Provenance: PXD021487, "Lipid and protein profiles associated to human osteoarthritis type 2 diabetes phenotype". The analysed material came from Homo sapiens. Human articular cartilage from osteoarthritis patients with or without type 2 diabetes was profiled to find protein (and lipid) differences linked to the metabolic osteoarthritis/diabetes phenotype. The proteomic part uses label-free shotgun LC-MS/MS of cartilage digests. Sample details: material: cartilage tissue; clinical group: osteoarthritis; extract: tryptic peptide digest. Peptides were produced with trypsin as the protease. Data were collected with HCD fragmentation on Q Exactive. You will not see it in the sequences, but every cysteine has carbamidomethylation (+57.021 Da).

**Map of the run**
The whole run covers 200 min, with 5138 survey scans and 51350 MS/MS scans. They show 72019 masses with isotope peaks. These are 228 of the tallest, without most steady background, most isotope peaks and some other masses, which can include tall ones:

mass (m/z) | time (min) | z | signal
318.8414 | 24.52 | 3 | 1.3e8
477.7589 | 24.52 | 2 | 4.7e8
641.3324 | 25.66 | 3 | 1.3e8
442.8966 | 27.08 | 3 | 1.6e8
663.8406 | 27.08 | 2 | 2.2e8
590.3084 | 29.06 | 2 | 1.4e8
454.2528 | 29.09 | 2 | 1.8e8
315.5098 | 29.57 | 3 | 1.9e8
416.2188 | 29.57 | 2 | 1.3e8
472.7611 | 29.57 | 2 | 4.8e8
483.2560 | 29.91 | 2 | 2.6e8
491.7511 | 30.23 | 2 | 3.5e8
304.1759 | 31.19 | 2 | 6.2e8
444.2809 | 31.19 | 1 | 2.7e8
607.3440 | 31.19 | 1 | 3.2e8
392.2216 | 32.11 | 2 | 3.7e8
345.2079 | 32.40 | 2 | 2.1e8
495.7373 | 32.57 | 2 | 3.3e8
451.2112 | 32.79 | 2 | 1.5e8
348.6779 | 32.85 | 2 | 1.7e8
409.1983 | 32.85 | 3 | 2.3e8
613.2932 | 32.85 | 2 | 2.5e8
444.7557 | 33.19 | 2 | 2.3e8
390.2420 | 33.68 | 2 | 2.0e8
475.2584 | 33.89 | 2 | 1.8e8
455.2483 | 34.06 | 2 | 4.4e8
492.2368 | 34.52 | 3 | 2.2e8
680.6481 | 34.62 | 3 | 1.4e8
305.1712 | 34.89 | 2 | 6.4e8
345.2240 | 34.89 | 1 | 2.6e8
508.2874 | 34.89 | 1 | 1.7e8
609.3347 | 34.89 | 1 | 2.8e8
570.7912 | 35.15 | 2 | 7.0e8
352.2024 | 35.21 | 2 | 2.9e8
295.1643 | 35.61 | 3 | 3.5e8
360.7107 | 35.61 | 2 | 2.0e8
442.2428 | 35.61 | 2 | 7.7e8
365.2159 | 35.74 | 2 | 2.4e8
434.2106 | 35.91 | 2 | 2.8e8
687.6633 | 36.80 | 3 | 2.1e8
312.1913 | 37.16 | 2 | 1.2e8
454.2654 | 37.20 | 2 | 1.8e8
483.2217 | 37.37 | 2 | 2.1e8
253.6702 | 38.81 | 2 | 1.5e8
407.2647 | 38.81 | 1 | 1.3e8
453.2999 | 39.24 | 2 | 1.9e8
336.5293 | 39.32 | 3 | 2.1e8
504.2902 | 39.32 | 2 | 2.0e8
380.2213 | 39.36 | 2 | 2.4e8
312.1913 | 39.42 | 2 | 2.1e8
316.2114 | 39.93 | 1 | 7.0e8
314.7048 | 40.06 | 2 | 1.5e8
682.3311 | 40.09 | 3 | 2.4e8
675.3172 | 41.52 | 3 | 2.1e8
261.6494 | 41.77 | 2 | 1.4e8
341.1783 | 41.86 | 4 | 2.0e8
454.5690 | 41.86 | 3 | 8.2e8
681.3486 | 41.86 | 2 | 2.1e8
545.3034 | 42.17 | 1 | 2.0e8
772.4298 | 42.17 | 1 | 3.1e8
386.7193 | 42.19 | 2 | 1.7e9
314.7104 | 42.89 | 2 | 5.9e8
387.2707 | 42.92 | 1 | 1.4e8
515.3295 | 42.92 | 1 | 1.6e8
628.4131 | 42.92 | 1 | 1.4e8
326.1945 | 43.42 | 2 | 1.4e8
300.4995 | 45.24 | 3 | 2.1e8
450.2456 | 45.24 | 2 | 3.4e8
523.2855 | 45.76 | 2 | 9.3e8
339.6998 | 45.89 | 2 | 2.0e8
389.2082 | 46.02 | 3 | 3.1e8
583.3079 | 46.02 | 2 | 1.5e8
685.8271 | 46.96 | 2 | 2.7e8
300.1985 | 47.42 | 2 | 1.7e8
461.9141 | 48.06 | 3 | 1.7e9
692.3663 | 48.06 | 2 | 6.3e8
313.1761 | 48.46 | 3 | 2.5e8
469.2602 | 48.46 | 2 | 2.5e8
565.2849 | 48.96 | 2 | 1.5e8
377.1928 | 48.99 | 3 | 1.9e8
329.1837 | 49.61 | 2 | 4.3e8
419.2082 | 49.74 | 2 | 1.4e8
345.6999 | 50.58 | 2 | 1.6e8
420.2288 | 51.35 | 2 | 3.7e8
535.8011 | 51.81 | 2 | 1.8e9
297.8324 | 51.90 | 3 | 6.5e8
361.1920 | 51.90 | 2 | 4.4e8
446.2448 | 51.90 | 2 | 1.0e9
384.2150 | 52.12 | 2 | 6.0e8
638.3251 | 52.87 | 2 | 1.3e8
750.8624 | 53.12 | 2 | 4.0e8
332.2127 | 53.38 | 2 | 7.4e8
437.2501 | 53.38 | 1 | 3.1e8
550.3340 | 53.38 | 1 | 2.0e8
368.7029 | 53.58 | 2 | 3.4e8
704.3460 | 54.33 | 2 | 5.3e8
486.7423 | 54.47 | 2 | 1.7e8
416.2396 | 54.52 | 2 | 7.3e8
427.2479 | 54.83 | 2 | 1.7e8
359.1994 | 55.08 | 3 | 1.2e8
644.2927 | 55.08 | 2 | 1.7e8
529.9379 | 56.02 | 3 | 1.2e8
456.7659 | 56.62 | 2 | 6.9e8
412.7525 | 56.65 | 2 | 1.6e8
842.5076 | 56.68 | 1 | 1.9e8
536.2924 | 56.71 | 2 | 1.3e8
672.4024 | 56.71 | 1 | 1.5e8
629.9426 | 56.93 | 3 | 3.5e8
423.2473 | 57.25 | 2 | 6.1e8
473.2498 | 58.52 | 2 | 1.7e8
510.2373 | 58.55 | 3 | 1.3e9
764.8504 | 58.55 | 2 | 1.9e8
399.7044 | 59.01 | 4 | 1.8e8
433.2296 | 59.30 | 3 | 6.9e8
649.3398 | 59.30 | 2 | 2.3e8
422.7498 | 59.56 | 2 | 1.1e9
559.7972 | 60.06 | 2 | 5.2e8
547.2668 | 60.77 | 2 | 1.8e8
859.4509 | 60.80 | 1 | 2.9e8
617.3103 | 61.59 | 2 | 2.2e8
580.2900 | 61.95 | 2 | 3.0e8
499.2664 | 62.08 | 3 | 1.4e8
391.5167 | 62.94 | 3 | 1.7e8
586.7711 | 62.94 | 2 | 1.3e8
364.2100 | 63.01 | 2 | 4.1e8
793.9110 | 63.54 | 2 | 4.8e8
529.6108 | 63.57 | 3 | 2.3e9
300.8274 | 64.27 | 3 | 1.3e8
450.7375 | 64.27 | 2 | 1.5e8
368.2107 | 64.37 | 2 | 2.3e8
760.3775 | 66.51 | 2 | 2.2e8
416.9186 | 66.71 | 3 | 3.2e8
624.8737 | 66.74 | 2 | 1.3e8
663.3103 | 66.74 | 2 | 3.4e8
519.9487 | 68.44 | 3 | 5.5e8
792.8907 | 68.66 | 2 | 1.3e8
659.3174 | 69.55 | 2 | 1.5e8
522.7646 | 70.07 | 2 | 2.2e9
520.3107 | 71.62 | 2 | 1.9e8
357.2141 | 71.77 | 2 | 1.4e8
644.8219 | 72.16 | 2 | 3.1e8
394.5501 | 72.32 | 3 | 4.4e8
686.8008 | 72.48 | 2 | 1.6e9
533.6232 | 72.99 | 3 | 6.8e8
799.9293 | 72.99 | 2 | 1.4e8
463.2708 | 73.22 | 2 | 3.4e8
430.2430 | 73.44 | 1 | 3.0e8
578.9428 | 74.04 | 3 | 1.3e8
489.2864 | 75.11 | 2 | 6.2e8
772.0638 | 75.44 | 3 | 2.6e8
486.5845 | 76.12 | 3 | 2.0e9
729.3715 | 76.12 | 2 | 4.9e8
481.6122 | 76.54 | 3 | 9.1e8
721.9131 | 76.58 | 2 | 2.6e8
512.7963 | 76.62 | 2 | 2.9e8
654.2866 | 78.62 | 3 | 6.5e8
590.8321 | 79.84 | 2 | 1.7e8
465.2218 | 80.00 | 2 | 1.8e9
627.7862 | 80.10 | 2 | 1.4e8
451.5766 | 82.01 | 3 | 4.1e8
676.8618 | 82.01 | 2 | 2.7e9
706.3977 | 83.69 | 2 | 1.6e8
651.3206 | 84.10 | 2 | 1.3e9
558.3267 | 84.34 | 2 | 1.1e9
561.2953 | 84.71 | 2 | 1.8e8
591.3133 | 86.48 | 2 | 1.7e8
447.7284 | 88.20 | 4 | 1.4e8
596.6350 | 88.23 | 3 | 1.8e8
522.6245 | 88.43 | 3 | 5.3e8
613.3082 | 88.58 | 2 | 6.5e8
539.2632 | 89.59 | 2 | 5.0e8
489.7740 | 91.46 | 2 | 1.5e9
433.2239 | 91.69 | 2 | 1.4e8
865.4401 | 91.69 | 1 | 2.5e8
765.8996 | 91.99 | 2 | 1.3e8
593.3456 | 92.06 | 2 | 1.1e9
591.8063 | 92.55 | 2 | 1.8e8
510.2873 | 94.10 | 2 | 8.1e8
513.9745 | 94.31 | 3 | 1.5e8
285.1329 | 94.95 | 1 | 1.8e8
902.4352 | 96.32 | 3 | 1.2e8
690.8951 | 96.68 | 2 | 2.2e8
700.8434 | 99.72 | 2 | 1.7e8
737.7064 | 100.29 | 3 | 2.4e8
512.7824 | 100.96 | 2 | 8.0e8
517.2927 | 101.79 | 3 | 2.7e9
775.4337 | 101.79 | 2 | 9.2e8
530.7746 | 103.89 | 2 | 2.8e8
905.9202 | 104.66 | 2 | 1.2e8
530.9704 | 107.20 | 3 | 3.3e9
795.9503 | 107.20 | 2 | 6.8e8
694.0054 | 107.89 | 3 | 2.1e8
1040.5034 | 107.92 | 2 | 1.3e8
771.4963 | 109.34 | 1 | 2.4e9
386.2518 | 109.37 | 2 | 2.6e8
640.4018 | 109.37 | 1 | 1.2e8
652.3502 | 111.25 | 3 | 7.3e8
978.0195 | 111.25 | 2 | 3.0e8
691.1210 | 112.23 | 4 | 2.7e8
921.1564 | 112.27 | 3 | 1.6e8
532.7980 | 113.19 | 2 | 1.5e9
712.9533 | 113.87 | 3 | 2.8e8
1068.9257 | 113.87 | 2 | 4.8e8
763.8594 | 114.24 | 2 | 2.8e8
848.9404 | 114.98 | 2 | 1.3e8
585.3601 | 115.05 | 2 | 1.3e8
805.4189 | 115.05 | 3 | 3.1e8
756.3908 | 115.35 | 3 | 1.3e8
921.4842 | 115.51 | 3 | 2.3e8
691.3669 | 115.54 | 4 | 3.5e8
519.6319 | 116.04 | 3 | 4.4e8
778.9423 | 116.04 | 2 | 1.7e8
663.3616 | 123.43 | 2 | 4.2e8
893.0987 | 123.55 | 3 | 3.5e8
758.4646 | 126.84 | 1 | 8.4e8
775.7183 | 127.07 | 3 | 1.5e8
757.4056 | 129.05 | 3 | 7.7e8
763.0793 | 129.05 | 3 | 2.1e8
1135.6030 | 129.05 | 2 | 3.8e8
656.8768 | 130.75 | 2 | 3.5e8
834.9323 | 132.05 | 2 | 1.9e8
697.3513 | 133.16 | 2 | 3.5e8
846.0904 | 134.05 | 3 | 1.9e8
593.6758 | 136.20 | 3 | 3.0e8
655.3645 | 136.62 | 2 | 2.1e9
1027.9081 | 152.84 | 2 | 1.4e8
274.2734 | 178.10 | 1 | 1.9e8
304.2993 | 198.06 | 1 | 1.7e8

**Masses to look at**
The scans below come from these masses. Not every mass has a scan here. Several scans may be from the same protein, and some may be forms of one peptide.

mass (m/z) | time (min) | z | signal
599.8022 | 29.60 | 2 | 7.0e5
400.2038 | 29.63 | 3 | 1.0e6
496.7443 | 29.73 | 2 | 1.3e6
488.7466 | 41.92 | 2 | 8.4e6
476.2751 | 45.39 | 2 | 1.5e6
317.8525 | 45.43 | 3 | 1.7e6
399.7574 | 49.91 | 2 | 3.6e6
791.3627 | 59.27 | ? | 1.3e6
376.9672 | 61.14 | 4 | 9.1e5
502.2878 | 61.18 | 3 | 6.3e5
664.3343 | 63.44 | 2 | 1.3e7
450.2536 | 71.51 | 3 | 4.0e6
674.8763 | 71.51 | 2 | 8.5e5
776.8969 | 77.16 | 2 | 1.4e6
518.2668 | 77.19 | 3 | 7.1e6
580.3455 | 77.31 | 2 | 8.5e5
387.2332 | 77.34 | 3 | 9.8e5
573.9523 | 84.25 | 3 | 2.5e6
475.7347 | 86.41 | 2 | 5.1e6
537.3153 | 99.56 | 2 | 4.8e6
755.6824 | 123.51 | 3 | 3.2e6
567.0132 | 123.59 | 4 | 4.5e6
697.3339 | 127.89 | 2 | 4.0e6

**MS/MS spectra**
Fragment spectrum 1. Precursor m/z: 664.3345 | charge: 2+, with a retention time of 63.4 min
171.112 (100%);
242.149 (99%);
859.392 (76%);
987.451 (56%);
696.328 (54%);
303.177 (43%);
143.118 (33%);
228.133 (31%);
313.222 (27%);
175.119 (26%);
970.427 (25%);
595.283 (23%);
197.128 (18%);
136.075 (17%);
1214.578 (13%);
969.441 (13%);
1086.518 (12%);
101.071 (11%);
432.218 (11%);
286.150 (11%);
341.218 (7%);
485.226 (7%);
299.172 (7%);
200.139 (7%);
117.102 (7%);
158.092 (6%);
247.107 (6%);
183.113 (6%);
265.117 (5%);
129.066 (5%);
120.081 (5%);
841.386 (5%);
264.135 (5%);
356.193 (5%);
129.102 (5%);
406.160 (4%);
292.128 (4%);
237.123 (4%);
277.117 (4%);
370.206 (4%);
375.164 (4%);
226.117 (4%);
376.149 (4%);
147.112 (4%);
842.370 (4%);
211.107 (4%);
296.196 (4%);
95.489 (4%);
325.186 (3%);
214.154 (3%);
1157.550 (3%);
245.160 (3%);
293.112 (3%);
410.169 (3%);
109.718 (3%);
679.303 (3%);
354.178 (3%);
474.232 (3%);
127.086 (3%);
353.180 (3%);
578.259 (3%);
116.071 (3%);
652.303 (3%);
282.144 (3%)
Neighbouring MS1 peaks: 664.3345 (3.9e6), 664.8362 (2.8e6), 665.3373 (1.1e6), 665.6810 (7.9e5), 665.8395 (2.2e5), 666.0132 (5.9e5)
Best candidate: IGAVQYTYEQR [0.99]
Source protein: Vitrin (VIT, Q6UXI7)
Explained peaks: 101.07 immonium Q, 129.07 int. GA, 136.08 immonium Y, 143.12 a(2), 158.09 y(1)-NH3, 171.11 b(2), 175.12 y(1), 200.14 int. VQ-CO, 214.15 a(3), 228.13 int. VQ, 237.12 int. YT-CO, 242.15 b(3), 247.11 int. YT-H2O, 264.14 int. QY-CO, 265.12 int. YT, 286.15 y(2)-NH3, 292.13 int. QY, 293.11 int. YE, 299.17 int. AVQ, 303.18 y(2), 313.22 a(4), 341.22 b(4), 356.19 int. GAVQ, 432.22 y(3), 485.23 y(7)-H2O++, 578.26 y(4)-NH3, 595.28 y(4), 679.30 y(5)-NH3, 696.33 y(5), 841.39 y(6)-H2O, 842.37 y(6)-NH3, 859.39 y(6), 969.44 y(7)-H2O, 970.43 y(7)-NH3, 987.45 y(7), 1086.52 y(8), 1157.55 y(9), 1214.58 y(10)

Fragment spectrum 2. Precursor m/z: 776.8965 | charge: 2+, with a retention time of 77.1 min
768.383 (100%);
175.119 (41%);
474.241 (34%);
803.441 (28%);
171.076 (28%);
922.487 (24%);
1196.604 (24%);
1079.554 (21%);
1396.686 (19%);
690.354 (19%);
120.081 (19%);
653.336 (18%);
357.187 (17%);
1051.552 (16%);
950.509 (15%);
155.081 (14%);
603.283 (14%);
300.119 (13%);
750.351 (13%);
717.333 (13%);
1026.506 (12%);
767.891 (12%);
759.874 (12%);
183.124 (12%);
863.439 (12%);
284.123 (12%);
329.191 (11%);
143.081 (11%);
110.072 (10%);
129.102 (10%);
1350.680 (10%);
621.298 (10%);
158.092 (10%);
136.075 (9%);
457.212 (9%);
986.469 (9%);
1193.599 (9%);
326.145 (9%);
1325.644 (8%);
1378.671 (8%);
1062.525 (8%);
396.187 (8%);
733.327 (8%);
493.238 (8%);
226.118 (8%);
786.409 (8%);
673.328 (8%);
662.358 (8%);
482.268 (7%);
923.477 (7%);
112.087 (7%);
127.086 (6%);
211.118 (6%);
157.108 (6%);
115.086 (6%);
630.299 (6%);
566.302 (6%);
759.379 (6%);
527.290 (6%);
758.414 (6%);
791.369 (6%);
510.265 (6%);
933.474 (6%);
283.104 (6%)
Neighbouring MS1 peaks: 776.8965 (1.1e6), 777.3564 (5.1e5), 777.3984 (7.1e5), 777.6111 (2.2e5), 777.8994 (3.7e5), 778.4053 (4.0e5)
Best candidate: RAEGLYLFENGQR [0.99]
Source protein: C-type lectin domain family 11 member A (CLEC11A, Q9Y240)
Explained peaks: 112.09 immonium R-NH3, 120.08 immonium F, 136.08 immonium Y, 157.11 y(1)-H2O, 158.09 y(1)-NH3, 175.12 y(1), 211.12 b(2)-NH3, 329.19 a(3), 357.19 b(3), 457.21 y(4)-NH3, 474.24 y(4), 510.27 b(5)-NH3, 527.29 b(5), 603.28 y(5), 662.36 a(6), 673.33 b(6)-NH3, 690.35 b(6), 733.33 y(6)-NH3, 750.35 y(6), 767.89 parent-H2O++, 768.38 parent-NH3++, 786.41 b(7)-NH3, 803.44 b(7), 863.44 y(7), 933.47 b(8)-NH3, 950.51 b(8), 1026.51 y(8), 1051.55 a(9), 1062.53 b(9)-NH3, 1079.55 b(9), 1193.60 b(10), 1196.60 y(10), 1325.64 y(11), 1350.68 a(12), 1378.67 b(12), 1396.69 y(12)

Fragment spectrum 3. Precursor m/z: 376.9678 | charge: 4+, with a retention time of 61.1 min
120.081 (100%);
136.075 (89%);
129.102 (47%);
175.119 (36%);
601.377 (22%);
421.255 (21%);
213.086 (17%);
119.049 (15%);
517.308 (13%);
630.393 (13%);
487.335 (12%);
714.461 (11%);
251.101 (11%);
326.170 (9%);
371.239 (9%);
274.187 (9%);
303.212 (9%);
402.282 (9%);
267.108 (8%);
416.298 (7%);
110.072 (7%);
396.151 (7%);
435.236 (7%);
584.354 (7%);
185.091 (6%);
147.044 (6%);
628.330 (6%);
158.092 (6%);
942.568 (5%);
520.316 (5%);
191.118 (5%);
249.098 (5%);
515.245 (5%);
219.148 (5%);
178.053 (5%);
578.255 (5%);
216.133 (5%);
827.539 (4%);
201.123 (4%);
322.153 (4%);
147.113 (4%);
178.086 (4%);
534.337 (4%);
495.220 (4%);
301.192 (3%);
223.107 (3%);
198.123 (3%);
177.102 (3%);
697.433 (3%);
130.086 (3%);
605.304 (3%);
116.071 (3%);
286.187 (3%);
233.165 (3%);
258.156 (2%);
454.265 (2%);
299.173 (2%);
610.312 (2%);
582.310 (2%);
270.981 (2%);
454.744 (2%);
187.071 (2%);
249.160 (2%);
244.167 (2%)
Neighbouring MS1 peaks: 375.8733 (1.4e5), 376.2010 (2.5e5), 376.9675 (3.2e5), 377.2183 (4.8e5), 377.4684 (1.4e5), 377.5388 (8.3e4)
Best candidate: YSSKPDILNAIKR [0.99]
Source protein: Vitrin (VIT, Q6UXI7)
Explained peaks: 136.08 immonium Y, 158.09 y(1)-NH3, 175.12 y(1), 223.11 a(2), 244.17 y(4)++, 251.10 b(2), 286.19 y(2)-NH3, 299.17 int. LNA, 301.19 y(5)++, 303.21 y(2), 326.17 int. PDI, 416.30 y(3), 454.27 int. KPDI, 487.34 y(4), 520.32 y(9)++, 584.35 y(10)++, 601.38 y(5), 697.43 y(6)-NH3, 714.46 y(6), 827.54 y(7), 942.57 y(8)

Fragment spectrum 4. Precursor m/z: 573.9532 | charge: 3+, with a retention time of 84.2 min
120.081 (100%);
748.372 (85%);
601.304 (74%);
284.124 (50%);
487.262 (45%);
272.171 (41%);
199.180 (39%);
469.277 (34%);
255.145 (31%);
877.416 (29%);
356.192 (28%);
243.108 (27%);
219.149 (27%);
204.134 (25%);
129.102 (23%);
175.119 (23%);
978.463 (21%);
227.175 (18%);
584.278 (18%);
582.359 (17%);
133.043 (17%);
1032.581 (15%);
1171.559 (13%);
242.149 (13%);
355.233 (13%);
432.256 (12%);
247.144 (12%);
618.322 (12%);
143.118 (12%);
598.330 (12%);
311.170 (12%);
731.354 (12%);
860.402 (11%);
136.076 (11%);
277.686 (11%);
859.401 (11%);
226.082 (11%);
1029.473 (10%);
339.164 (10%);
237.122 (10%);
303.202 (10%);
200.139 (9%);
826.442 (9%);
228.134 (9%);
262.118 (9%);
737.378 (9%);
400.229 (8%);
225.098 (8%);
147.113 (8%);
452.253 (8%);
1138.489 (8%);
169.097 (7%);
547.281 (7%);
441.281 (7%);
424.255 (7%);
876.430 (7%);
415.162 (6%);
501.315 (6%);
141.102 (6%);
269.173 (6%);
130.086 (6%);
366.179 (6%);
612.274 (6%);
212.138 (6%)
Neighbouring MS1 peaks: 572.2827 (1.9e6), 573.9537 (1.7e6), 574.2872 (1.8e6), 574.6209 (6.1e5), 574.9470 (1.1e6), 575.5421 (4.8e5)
Best candidate: IIQNICTEFNSQPR [0.99]
Source protein: Vitrin (VIT, Q6UXI7)
Explained peaks: 120.08 immonium F, 133.04 immonium C(cam), 175.12 y(1), 199.18 a(2), 200.14 int. NI-CO, 227.18 b(2), 228.13 int. NI, 242.15 int. IQ, 243.11 int. QN, 255.15 y(2)-NH3, 262.12 int. FN, 272.17 y(2), 355.23 b(3), 356.19 int. IQN, 366.18 y(6)-NH3++, 400.23 y(3), 441.28 a(4), 452.25 b(4)-NH3, 469.28 b(4), 487.26 y(4), 582.36 b(5), 584.28 y(5)-NH3, 601.30 y(5), 748.37 y(6), 859.40 y(7)-H2O, 860.40 y(7)-H2O isotope, 877.42 y(7), 978.46 y(8), 1138.49 y(9)

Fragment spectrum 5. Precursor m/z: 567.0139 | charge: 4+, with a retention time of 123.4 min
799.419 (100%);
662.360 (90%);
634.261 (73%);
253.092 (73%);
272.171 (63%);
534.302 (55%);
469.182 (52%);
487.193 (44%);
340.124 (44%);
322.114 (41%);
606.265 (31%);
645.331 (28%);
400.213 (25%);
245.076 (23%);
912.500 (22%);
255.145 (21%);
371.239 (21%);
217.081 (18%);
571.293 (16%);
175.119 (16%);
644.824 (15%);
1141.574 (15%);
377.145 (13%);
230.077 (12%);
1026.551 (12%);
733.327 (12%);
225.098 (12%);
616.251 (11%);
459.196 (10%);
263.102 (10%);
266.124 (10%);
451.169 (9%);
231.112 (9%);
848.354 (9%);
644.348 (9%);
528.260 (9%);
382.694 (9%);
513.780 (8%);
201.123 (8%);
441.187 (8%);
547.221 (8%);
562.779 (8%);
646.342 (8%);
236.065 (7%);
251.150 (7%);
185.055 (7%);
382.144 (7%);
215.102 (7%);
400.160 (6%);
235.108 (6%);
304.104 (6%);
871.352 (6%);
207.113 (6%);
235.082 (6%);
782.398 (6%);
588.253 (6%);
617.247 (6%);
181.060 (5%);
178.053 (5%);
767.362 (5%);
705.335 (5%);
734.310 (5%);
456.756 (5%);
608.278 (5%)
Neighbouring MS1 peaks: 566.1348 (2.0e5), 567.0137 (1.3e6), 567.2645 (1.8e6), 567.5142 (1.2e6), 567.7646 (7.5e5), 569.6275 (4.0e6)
Best candidate: DHSFFVDEFDNLHQYVPR [0.99]
Source protein: Vitrin (VIT, Q6UXI7)
Explained peaks: 175.12 y(1), 207.11 int. SF-CO, 215.10 int. VD, 217.08 int. DE-CO, 225.10 a(2), 230.08 int. DN, 235.08 b(2)-H2O, 235.11 int. SF, 245.08 int. DE, 251.15 int. LH, 253.09 b(2), 255.15 y(2)-NH3, 263.10 int. FD, 266.12 int. HQ, 272.17 y(2), 322.11 b(3)-H2O, 340.12 b(3), 371.24 y(3), 377.15 int. FDN, 400.21 y(6)++, 456.76 y(7)++, 459.20 a(4), 469.18 b(4)-H2O, 487.19 b(4), 513.78 y(8)++, 534.30 y(4), 562.78 y(9)-NH3++, 571.29 y(9)++, 606.27 a(5), 616.25 b(5)-H2O, 634.26 b(5), 644.82 y(10)++, 645.33 y(5)-NH3, 662.36 y(5), 705.34 a(6), 733.33 b(6), 782.40 y(6)-NH3, 799.42 y(6), 848.35 b(7), 912.50 y(7), 1026.55 y(8), 1141.57 y(9)

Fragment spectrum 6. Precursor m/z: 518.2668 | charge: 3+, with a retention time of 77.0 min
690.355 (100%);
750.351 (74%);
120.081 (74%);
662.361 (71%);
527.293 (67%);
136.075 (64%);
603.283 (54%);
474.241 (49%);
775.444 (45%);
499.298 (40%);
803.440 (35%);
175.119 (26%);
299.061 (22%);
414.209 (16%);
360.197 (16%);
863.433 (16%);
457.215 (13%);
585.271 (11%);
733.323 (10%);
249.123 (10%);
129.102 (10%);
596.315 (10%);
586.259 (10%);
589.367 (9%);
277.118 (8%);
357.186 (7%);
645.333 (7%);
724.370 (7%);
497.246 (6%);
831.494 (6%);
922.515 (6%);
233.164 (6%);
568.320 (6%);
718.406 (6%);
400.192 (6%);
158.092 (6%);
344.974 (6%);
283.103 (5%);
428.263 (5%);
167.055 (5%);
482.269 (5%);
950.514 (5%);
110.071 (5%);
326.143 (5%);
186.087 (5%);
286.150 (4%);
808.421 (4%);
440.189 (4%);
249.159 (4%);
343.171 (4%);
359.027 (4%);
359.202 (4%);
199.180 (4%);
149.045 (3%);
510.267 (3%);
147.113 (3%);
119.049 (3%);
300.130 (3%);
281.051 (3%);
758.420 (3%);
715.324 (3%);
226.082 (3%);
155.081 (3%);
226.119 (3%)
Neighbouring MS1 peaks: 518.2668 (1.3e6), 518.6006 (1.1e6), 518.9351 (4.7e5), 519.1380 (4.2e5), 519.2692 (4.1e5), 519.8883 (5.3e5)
The same neutral mass as scan 2, in a different charge state and at about the same time. Recurring here: that scan's b(6), b(7), b(8), y(1), y(4), y(5), y(6) and y(7).
Best candidate: RAEGLYLFENGQR [0.99]
Source protein: C-type lectin domain family 11 member A (CLEC11A, Q9Y240)
Explained peaks: 120.08 immonium F, 136.08 immonium Y, 158.09 y(1)-NH3, 175.12 y(1), 186.09 int. GQ, 249.12 int. FE-CO, 277.12 int. FE, 286.15 y(2)-NH3, 300.13 int. NGQ, 343.17 y(3)-NH3, 357.19 b(3), 360.20 y(3), 414.21 b(4), 457.22 y(4)-NH3, 474.24 y(4), 499.30 a(5), 510.27 b(5)-NH3, 527.29 b(5), 585.27 y(5)-H2O, 586.26 y(5)-NH3, 603.28 y(5), 662.36 a(6), 690.36 b(6), 733.32 y(6)-NH3, 750.35 y(6), 775.44 a(7), 803.44 b(7), 863.43 y(7), 922.52 a(8), 950.51 b(8)

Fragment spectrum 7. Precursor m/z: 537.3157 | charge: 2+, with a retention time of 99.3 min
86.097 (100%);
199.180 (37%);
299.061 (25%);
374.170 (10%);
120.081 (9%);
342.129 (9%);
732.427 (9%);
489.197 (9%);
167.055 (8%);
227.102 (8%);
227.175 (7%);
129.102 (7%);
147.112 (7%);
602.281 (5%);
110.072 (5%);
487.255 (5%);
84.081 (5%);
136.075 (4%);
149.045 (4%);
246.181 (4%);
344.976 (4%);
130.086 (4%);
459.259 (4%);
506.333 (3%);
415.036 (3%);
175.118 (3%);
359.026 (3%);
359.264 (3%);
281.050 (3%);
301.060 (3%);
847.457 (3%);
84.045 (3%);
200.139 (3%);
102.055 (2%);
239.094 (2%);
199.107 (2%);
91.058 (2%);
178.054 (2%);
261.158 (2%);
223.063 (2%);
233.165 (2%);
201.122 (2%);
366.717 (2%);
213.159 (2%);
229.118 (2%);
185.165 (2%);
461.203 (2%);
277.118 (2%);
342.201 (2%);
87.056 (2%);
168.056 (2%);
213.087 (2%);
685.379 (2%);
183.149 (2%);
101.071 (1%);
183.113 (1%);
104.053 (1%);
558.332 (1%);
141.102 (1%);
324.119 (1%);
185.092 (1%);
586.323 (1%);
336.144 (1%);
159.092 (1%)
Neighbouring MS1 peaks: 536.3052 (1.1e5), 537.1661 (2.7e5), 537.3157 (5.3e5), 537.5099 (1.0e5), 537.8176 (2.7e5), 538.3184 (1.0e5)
Best candidate: IIDPEFIVK [0.99]
Source protein: Vitrin (VIT, Q6UXI7)
Explained peaks: 84.05 immonium E-H2O, 84.08 immonium K-NH3, 86.10 immonium L/I, 102.06 immonium E, 120.08 immonium F, 129.10 y(1)-H2O, 130.09 y(1)-NH3, 147.11 y(1), 185.09 int. DP-CO, 185.17 int. IV-CO, 199.11 int. PE-CO, 199.18 a(2), 201.12 int. ID-CO, 213.09 int. DP, 213.16 int. IV, 227.10 int. PE, 227.18 b(2), 229.12 int. ID, 233.17 int. FI-CO, 246.18 y(2), 261.16 int. FI, 277.12 int. EF, 324.12 int. DPE-H2O, 342.13 int. DPE, 342.20 b(3), 359.26 y(3), 366.72 y(6)++, 374.17 int. PEF, 487.26 int. PEFI, 489.20 int. DPEF, 506.33 y(4), 586.32 int. PEFIV, 732.43 y(6), 847.46 y(7)

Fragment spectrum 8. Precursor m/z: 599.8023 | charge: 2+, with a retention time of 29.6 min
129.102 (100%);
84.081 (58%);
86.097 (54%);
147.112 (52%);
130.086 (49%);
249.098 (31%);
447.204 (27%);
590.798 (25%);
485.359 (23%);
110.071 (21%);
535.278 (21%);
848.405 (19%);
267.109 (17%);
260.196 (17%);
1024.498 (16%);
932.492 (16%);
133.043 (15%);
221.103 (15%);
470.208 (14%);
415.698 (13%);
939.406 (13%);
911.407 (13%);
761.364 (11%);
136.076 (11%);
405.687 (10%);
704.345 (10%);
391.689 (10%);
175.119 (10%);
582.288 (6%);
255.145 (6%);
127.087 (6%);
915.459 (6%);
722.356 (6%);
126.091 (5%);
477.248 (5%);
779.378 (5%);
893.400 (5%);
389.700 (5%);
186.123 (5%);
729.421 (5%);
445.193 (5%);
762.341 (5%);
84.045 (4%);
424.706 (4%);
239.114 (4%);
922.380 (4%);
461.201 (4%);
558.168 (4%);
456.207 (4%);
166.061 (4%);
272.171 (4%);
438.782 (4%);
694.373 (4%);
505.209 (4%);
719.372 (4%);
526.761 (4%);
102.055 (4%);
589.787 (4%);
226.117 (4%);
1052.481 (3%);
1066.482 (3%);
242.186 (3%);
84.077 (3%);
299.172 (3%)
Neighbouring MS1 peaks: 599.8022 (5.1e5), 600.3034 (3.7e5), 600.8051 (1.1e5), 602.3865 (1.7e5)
Best candidate: EHGRLEGCLK [0.99]
Source protein: C-type lectin domain family 11 member A (CLEC11A, Q9Y240)
Explained peaks: 84.05 immonium E-H2O, 84.08 immonium K-NH3, 86.10 immonium L/I, 102.06 a(1), 110.07 immonium H, 129.10 y(1)-H2O, 130.09 y(1)-NH3, 133.04 immonium C(cam), 147.11 y(1), 239.11 a(2), 242.19 y(2)-H2O, 249.10 b(2)-H2O, 260.20 y(2), 267.11 b(2), 461.20 b(8)-H2O++, 470.21 b(8)++, 477.25 y(4), 535.28 y(9)++, 590.80 parent-H2O++, 704.35 b(6)-H2O, 719.37 y(6), 722.36 b(6), 761.36 b(7)-H2O, 762.34 b(7)-NH3, 779.38 b(7), 911.41 a(8), 915.46 y(8)-NH3, 922.38 b(8)-NH3, 932.49 y(8), 939.41 b(8), 1024.50 a(9), 1052.48 b(9)

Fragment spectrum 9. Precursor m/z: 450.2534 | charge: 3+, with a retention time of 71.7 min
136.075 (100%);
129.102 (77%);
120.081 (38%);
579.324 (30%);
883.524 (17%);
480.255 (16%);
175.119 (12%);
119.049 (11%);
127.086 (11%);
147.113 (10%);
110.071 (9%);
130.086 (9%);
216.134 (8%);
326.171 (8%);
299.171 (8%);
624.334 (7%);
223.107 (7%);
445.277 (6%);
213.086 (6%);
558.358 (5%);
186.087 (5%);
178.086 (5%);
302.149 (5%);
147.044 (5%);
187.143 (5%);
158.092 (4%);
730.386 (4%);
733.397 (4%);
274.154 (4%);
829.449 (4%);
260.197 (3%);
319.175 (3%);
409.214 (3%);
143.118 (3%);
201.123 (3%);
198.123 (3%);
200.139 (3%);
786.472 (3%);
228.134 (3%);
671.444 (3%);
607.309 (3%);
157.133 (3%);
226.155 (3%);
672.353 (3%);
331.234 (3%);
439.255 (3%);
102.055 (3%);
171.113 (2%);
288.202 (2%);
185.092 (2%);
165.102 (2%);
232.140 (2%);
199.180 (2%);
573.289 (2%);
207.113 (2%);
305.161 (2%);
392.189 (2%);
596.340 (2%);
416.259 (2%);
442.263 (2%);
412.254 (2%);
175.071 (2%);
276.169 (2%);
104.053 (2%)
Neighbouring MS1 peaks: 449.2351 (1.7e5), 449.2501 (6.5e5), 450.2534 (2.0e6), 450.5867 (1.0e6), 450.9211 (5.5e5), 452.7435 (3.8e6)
Against scan 3, this peptide measures about 156.10 Da lighter. Moved by the same mass: that scan's y(2) to 147.11 (y(1) here), y(3) to 260.20 (y(2) here), y(4) to 331.23 (y(3) here), y(5) to 445.28 (y(4) here), y(6) to 558.36 (y(5) here).
Best candidate: YSSKPDILNAIK [0.99]
Source protein: Vitrin (VIT, Q6UXI7)
Explained peaks: 129.10 y(1)-H2O, 130.09 y(1)-NH3, 136.08 immonium Y, 147.11 y(1), 223.11 a(2), 260.20 y(2), 299.17 int. LNA, 326.17 int. PDI, 331.23 y(3), 412.25 int. ILNA, 439.26 int. PDIL, 442.26 y(8)++, 445.28 y(4), 558.36 y(5), 624.33 int. PDILNA, 671.44 y(6), 786.47 y(7), 883.52 y(8)

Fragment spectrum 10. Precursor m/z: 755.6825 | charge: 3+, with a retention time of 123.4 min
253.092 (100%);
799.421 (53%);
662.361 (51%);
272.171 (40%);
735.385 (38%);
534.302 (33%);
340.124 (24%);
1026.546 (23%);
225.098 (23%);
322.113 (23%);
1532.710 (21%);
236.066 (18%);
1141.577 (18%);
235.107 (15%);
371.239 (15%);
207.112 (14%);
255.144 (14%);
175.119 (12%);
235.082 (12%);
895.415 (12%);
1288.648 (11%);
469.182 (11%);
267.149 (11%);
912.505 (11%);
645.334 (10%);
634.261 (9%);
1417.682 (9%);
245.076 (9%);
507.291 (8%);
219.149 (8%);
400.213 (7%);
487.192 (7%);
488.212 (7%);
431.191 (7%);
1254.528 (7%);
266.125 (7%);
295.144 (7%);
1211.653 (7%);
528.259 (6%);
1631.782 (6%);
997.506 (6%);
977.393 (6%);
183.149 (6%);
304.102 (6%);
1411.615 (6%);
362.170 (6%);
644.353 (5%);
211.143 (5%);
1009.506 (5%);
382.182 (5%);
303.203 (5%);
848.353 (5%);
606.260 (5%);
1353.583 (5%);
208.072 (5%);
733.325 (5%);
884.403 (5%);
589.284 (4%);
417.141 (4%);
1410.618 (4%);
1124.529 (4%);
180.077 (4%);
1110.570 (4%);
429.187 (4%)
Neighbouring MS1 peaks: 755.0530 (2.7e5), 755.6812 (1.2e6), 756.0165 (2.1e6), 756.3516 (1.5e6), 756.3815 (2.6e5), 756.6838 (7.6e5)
Same neutral mass as scan 5, in a different charge state and at about the same time. Recurring here: scan 5's y(3), y(4), y(5), y(6), y(6)++, y(7), y(8) and y(9).
Best candidate: DHSFFVDEFDNLHQYVPR [0.99]
Source protein: Vitrin (VIT, Q6UXI7)
Explained peaks: 175.12 y(1), 207.11 int. SF-CO, 225.10 a(2), 235.08 b(2)-H2O, 235.11 int. SF, 245.08 int. DE, 253.09 b(2), 255.14 y(2)-NH3, 266.13 int. HQ, 267.15 int. FF-CO, 272.17 y(2), 295.14 int. FF, 322.11 b(3)-H2O, 340.12 b(3), 362.17 int. FVD, 371.24 y(3), 400.21 y(6)++, 429.19 int. HQY, 469.18 b(4)-H2O, 487.19 b(4), 528.26 int. HQYV, 534.30 y(4), 634.26 b(5), 645.33 y(5)-NH3, 662.36 y(5), 733.33 b(6), 799.42 y(6), 848.35 b(7), 912.51 y(7), 977.39 b(8), 1026.55 y(8), 1141.58 y(9), 1288.65 y(10), 1417.68 y(11), 1532.71 y(12), 1631.78 y(13)

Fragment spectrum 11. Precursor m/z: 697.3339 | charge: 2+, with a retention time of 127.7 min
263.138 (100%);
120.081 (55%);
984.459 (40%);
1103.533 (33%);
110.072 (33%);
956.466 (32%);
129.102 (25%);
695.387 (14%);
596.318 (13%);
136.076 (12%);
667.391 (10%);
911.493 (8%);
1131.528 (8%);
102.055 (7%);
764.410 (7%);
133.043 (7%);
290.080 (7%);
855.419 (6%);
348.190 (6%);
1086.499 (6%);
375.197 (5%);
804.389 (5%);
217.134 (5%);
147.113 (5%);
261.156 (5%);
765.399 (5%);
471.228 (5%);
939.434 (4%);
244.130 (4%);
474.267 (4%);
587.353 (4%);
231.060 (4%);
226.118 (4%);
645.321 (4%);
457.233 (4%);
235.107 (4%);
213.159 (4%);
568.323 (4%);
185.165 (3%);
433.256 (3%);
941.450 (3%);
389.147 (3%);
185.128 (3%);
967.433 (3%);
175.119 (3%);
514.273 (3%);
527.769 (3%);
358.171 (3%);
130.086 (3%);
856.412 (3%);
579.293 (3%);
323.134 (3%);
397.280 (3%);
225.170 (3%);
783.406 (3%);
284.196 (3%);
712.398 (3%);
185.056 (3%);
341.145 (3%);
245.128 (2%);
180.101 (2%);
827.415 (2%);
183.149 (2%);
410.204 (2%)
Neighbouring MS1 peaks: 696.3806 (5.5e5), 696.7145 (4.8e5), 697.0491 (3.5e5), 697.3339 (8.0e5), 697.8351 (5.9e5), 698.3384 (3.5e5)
Best candidate: RLYYVCEFPF [0.99]
Source protein: C-type lectin domain family 11 member A (CLEC11A, Q9Y240)
Explained peaks: 102.06 immonium E, 120.08 immonium F, 133.04 immonium C(cam), 136.08 immonium Y, 245.13 y(2)-H2O, 263.14 y(2), 290.08 int. CE, 389.15 int. VCE, 410.20 y(3), 433.26 b(3), 568.32 a(4), 579.29 b(4)-NH3, 596.32 b(4), 667.39 a(5), 695.39 b(5), 855.42 b(6), 956.47 a(7), 967.43 b(7)-NH3, 984.46 b(7), 1103.53 a(8), 1131.53 b(8)
Likely also present: DDFKGLQHLYALVLVNNK (3+), giving 147.11 y(1), 231.06 b(2), 261.16 y(2), 375.20 y(3), 474.27 y(4), 587.35 y(5), 804.39 b(7), 941.45 b(8)

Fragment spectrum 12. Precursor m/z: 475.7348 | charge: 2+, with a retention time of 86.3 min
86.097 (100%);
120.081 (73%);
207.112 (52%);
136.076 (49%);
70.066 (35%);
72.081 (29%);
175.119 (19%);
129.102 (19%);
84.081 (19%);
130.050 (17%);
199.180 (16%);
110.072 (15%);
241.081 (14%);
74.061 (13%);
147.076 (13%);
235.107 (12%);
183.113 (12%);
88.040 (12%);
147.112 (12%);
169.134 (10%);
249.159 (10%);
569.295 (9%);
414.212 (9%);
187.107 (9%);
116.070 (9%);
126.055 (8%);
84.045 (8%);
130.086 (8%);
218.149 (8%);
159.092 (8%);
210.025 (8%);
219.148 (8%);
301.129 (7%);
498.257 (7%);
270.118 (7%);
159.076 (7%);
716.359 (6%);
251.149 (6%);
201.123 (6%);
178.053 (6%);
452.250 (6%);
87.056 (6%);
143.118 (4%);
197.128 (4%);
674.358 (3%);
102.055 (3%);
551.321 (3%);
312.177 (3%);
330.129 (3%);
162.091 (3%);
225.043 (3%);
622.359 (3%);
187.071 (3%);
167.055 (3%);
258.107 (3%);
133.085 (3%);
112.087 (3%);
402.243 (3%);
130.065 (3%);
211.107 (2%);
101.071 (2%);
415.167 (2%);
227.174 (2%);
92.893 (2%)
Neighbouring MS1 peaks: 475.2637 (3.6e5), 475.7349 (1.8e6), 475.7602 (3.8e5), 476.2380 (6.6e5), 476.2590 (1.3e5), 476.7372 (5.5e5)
Best candidate: SFFAWHR [0.65]
Source protein: C-type lectin domain family 11 member A (CLEC11A, Q9Y240), if the peptide is right
Explained peaks: 110.07 immonium H, 112.09 immonium R-NH3, 120.08 immonium F, 159.09 immonium W, 175.12 y(1), 207.11 a(2), 235.11 b(2), 312.18 y(2), 498.26 y(3), 569.30 y(4), 716.36 y(5)

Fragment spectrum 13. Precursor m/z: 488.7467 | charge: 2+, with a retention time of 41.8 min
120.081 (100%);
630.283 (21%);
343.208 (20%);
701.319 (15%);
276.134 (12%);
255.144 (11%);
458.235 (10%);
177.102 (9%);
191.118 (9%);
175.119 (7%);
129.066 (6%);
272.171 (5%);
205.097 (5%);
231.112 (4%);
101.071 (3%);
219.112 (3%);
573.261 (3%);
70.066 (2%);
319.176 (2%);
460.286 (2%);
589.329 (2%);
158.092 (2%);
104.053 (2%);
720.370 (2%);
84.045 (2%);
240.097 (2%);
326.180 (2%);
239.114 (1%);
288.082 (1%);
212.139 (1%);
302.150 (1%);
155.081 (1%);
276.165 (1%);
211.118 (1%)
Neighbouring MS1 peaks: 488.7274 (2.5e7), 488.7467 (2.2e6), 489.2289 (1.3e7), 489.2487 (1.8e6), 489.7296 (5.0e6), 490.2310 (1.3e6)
Best candidate: QQMEALTR [0.90]
Source protein: C-type lectin domain family 11 member A (CLEC11A, Q9Y240)
Explained peaks: 84.05 immonium E-H2O, 101.07 a(1), 104.05 immonium M, 158.09 y(1)-NH3, 175.12 y(1), 239.11 b(2)-H2O, 240.10 b(2)-NH3, 276.17 y(2), 460.29 y(4), 589.33 y(5), 720.37 y(6)

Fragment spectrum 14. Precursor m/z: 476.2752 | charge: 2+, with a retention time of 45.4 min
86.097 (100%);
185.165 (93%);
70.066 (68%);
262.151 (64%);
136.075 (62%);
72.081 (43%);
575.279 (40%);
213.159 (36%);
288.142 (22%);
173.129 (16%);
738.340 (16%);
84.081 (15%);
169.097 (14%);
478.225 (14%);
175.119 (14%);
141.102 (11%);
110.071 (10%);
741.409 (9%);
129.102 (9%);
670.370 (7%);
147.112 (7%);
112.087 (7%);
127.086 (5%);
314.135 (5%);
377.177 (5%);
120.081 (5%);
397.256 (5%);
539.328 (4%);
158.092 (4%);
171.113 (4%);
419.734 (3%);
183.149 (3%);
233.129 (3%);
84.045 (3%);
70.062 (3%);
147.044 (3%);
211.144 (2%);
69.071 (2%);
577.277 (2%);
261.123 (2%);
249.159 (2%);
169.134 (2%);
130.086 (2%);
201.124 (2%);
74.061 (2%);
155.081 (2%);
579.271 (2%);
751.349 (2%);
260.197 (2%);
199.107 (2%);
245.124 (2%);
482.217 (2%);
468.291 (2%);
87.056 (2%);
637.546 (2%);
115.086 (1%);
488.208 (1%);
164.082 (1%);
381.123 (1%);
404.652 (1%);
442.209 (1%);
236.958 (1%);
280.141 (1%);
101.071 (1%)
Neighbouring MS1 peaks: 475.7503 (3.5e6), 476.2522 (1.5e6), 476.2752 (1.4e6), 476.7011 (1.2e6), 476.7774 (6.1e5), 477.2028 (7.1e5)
Best candidate: IPAMAAHLK [0.99]
Source protein: Vitrin (VIT, Q6UXI7)
Explained peaks: 70.07 immonium P, 84.08 immonium K-NH3, 86.10 immonium L/I, 110.07 immonium H, 129.10 y(1)-H2O, 130.09 y(1)-NH3, 147.11 y(1), 183.15 a(2), 211.14 b(2), 260.20 y(2), 280.14 int. AAH, 397.26 y(3), 419.73 y(8)++, 442.21 int. PAMAA, 468.29 y(4), 539.33 y(5), 579.27 int. PAMAAH, 670.37 y(6), 741.41 y(7)
Likely also present: VIYPTDSR (2+), giving 175.12 y(1), 213.16 b(2), 262.15 y(2), 377.18 y(3), 478.23 y(4), 575.28 y(5), 738.34 y(6)

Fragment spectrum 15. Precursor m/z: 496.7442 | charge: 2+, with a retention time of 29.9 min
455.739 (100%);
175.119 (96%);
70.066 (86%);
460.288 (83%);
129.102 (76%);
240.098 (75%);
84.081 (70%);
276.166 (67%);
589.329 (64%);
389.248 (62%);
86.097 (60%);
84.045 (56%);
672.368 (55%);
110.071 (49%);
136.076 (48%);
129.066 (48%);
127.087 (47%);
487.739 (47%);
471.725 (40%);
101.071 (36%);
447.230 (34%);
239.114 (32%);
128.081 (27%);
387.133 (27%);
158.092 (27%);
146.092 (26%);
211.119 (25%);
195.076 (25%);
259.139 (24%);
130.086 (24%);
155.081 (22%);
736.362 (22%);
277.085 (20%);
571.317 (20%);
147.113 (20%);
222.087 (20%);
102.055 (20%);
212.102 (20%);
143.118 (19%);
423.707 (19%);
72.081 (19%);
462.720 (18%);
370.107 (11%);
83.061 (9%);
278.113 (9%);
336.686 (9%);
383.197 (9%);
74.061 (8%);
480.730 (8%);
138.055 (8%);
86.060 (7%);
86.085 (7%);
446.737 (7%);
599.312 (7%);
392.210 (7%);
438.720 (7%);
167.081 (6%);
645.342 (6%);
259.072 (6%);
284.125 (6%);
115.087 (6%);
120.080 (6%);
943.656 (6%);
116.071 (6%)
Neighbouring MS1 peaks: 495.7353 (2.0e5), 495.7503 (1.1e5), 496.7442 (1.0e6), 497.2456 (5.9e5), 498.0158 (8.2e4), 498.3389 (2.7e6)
Against scan 13, the neutral mass is about 16.00 Da heavier. The peaks in common include scan 13's y(1), y(2), y(4) and y(5). Moved by the same mass: that scan's y(6) to 736.36.
Best candidate: QQM(ox)EALTR [0.99]
Source protein: C-type lectin domain family 11 member A (CLEC11A, Q9Y240)
Explained peaks: 74.06 immonium T, 84.05 immonium E-H2O, 86.10 immonium L/I, 101.07 a(1), 102.06 immonium E, 158.09 y(1)-NH3, 175.12 y(1), 239.11 b(2)-H2O, 240.10 b(2)-NH3, 259.14 y(2)-NH3, 276.17 y(2), 387.13 b(3)-NH3, 389.25 y(3), 423.71 y(7)-H2O++, 460.29 y(4), 487.74 parent-H2O++, 571.32 y(5)-H2O, 589.33 y(5), 672.37 y(6)-CH4SO, 736.36 y(6)

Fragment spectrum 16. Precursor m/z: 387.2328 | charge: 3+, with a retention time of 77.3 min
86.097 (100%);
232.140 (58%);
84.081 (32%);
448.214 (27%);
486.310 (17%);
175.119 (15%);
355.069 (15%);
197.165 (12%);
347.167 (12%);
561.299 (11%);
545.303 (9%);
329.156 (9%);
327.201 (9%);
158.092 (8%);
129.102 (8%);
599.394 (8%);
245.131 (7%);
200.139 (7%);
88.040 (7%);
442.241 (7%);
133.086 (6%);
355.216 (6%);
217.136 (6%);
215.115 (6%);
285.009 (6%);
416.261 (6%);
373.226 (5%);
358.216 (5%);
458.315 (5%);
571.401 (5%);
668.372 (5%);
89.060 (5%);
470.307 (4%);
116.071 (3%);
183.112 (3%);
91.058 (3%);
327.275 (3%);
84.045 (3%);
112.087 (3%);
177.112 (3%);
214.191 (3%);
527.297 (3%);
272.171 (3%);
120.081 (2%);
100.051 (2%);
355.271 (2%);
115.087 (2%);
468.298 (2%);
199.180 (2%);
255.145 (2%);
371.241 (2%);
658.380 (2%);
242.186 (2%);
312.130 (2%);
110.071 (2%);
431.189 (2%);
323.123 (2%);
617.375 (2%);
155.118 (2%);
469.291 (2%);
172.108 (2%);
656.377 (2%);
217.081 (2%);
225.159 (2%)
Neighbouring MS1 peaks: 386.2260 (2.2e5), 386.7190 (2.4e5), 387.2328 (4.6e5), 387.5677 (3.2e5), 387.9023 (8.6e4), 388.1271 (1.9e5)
Best candidate: KLMILITDGR [0.99]
Source protein: Vitrin (VIT, Q6UXI7)
Explained peaks: 84.08 immonium K-NH3, 86.10 immonium L/I, 88.04 immonium D, 112.09 immonium R-NH3, 158.09 y(1)-NH3, 175.12 y(1), 214.19 a(2), 215.12 y(2)-NH3, 217.08 int. TD, 217.14 int. LM-CO, 225.16 b(2)-NH3, 232.14 y(2), 242.19 b(2), 245.13 int. LM, 329.16 y(3)-H2O, 347.17 y(3), 355.22 b(3)-H2O, 358.22 int. LMI, 373.23 b(3), 431.19 y(4)-NH3, 448.21 y(4), 458.32 a(4), 468.30 b(4)-H2O, 486.31 b(4), 561.30 y(5), 571.40 a(5), 599.39 b(5), 656.38 y(6)-H2O

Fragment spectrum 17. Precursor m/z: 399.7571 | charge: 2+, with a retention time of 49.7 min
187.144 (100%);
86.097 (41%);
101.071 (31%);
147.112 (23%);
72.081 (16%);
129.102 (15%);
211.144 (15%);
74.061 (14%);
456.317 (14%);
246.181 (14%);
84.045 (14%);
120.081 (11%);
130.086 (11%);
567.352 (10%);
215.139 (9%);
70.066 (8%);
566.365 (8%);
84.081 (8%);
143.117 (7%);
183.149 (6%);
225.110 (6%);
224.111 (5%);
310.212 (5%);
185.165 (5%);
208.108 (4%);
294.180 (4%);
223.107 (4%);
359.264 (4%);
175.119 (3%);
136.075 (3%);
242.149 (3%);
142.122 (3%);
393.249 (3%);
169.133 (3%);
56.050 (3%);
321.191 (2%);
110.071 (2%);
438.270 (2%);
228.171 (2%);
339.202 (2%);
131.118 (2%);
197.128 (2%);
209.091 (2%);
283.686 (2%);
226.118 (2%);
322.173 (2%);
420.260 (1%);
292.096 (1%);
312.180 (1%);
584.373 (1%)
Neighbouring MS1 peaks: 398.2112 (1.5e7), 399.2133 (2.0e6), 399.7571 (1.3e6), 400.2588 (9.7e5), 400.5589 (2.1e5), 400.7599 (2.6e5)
Best candidate: TLQPLVK [0.90]
Source protein: Vitrin (VIT, Q6UXI7)
Explained peaks: 70.07 immonium P, 72.08 immonium V, 74.06 a(1), 84.05 immonium Q-NH3, 84.08 immonium K-NH3, 86.10 immonium L/I, 101.07 immonium Q, 129.10 y(1)-H2O, 130.09 y(1)-NH3, 147.11 y(1), 183.15 int. PL-CO, 187.14 a(2), 197.13 b(2)-H2O, 211.14 int. PL, 215.14 b(2), 226.12 int. QP, 228.17 y(2)-H2O, 242.15 int. LQ, 246.18 y(2), 310.21 int. PLV, 339.20 int. LQP, 359.26 y(3), 438.27 int. QPLV, 456.32 y(4), 567.35 y(5)-NH3, 584.37 y(5)

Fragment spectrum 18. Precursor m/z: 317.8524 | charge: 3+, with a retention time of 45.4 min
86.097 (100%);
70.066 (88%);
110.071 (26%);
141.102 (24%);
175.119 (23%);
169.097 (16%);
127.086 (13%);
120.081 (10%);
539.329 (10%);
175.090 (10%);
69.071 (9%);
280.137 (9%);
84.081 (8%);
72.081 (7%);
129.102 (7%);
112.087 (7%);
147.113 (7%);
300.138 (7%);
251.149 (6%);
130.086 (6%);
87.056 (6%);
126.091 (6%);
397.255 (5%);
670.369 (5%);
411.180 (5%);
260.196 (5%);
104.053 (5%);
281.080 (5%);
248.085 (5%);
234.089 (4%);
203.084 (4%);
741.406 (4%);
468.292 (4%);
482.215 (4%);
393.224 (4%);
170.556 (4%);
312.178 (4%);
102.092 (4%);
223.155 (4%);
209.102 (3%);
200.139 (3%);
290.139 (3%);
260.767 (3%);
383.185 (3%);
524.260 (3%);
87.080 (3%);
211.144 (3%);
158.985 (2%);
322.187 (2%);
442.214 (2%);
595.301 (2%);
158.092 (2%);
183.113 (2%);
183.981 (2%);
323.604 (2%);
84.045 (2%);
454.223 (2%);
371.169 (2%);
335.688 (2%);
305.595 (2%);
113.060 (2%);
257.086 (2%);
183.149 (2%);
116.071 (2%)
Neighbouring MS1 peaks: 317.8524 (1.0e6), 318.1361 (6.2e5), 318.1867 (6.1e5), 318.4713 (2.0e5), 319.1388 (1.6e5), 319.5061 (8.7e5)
The same neutral mass as scan 14, at another charge and at about the same time. The peaks in common include scan 14's b(2), y(1), y(2), y(3), y(4), y(5), y(6) and y(7).
Best candidate: IPAMAAHLK [0.99]
Source protein: Vitrin (VIT, Q6UXI7)
Explained peaks: 70.07 immonium P, 84.08 immonium K-NH3, 86.10 immonium L/I, 104.05 immonium M, 110.07 immonium H, 129.10 y(1)-H2O, 130.09 y(1)-NH3, 141.10 int. PA-CO, 147.11 y(1), 169.10 int. PA, 175.09 int. AM-CO, 183.15 a(2), 203.08 int. AM, 209.10 int. AH, 211.14 b(2), 223.16 int. HL-CO, 251.15 int. HL, 260.20 y(2), 300.14 int. PAM, 312.18 parent-NH3+++, 322.19 int. AHL, 335.69 y(6)++, 393.22 int. AAHL, 397.26 y(3), 411.18 int. MAAH, 442.21 int. PAMAA, 468.29 y(4), 539.33 y(5), 670.37 y(6), 741.41 y(7)

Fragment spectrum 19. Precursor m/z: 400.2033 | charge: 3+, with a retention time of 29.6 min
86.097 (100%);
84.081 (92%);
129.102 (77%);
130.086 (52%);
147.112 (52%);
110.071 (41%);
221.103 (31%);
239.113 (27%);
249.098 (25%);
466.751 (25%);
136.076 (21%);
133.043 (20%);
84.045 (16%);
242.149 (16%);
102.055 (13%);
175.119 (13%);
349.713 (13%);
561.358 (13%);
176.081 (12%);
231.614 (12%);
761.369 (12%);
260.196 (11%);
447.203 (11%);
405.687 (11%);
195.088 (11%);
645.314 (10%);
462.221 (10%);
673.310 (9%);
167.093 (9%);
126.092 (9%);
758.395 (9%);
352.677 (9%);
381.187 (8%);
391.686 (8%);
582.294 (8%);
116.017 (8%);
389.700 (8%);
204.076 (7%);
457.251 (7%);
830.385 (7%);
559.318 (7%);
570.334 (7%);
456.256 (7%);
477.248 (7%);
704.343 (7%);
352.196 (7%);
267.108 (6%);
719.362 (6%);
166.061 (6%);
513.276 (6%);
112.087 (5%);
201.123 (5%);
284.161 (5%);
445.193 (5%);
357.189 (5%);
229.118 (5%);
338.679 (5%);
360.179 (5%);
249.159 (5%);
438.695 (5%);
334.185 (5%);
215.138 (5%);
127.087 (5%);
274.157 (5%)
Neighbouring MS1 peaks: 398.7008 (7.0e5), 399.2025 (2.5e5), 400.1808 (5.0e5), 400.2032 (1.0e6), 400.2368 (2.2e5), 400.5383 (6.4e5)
Same neutral mass as scan 8, at another charge and at about the same time. Shared peaks include that scan's b(2), y(1), y(2) and y(4).
Best candidate: EHGRLEGCLK [0.99]
Source protein: C-type lectin domain family 11 member A (CLEC11A, Q9Y240)
Explained peaks: 84.05 immonium E-H2O, 84.08 immonium K-NH3, 86.10 immonium L/I, 102.06 a(1), 110.07 immonium H, 112.09 immonium R-NH3, 129.10 y(1)-H2O, 130.09 y(1)-NH3, 133.04 immonium C(cam), 147.11 y(1), 167.09 int. HG-CO, 195.09 int. HG, 231.61 b(4)-H2O++, 239.11 a(2), 249.10 b(2)-H2O, 260.20 y(2), 267.11 b(2), 352.68 b(6)-H2O++, 357.19 y(9)+++, 381.19 b(7)-H2O++, 456.26 int. GRLE, 462.22 b(4)-H2O, 466.75 y(8)++, 477.25 y(4), 704.34 b(6)-H2O, 761.37 b(7)-H2O

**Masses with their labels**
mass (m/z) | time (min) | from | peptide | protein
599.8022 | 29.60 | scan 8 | EHGRLEGCLK | CLEC11A
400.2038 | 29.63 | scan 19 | EHGRLEGCLK | CLEC11A
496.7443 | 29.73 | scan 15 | QQM(ox)EALTR | CLEC11A
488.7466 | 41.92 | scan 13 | QQMEALTR | CLEC11A
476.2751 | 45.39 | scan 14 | IPAMAAHLK | VIT
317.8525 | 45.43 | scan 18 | IPAMAAHLK | VIT
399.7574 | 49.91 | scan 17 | TLQPLVK | VIT
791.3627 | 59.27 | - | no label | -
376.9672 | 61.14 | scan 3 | YSSKPDILNAIKR | VIT
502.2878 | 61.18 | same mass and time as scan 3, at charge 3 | YSSKPDILNAIKR | VIT
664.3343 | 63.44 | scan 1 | IGAVQYTYEQR | VIT
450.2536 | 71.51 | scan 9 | YSSKPDILNAIK | VIT
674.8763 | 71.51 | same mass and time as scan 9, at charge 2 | YSSKPDILNAIK | VIT
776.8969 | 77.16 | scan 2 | RAEGLYLFENGQR | CLEC11A
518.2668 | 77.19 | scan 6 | RAEGLYLFENGQR | CLEC11A
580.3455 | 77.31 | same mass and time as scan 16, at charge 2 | KLMILITDGR | VIT
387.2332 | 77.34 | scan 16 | KLMILITDGR | VIT
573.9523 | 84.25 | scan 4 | IIQNICTEFNSQPR | VIT
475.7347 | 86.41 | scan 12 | SFFAWHR (uncertain) | CLEC11A, if the peptide is right
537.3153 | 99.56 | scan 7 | IIDPEFIVK | VIT
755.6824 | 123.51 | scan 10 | DHSFFVDEFDNLHQYVPR | VIT
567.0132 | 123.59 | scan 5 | DHSFFVDEFDNLHQYVPR | VIT
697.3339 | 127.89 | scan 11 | RLYYVCEFPF | CLEC11A

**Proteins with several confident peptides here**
- Scans 1, 3, 4, 5, 7, 9, 10, 14, 16, 17 and 18: 9 peptides of Vitrin (VIT, Q6UXI7). These scans cover residues 53-61, 470-476, 534-544, 552-564, 595-604, 611-619 and 646-677 of its 678 residues.
- Scans 2, 6, 8, 11, 13, 15 and 19: 4 peptides of C-type lectin domain family 11 member A (CLEC11A, Q9Y240). These scans cover residues 170-179, 218-225, 246-258 and 314-323 of its 323 residues. Scan 12 may belong here too.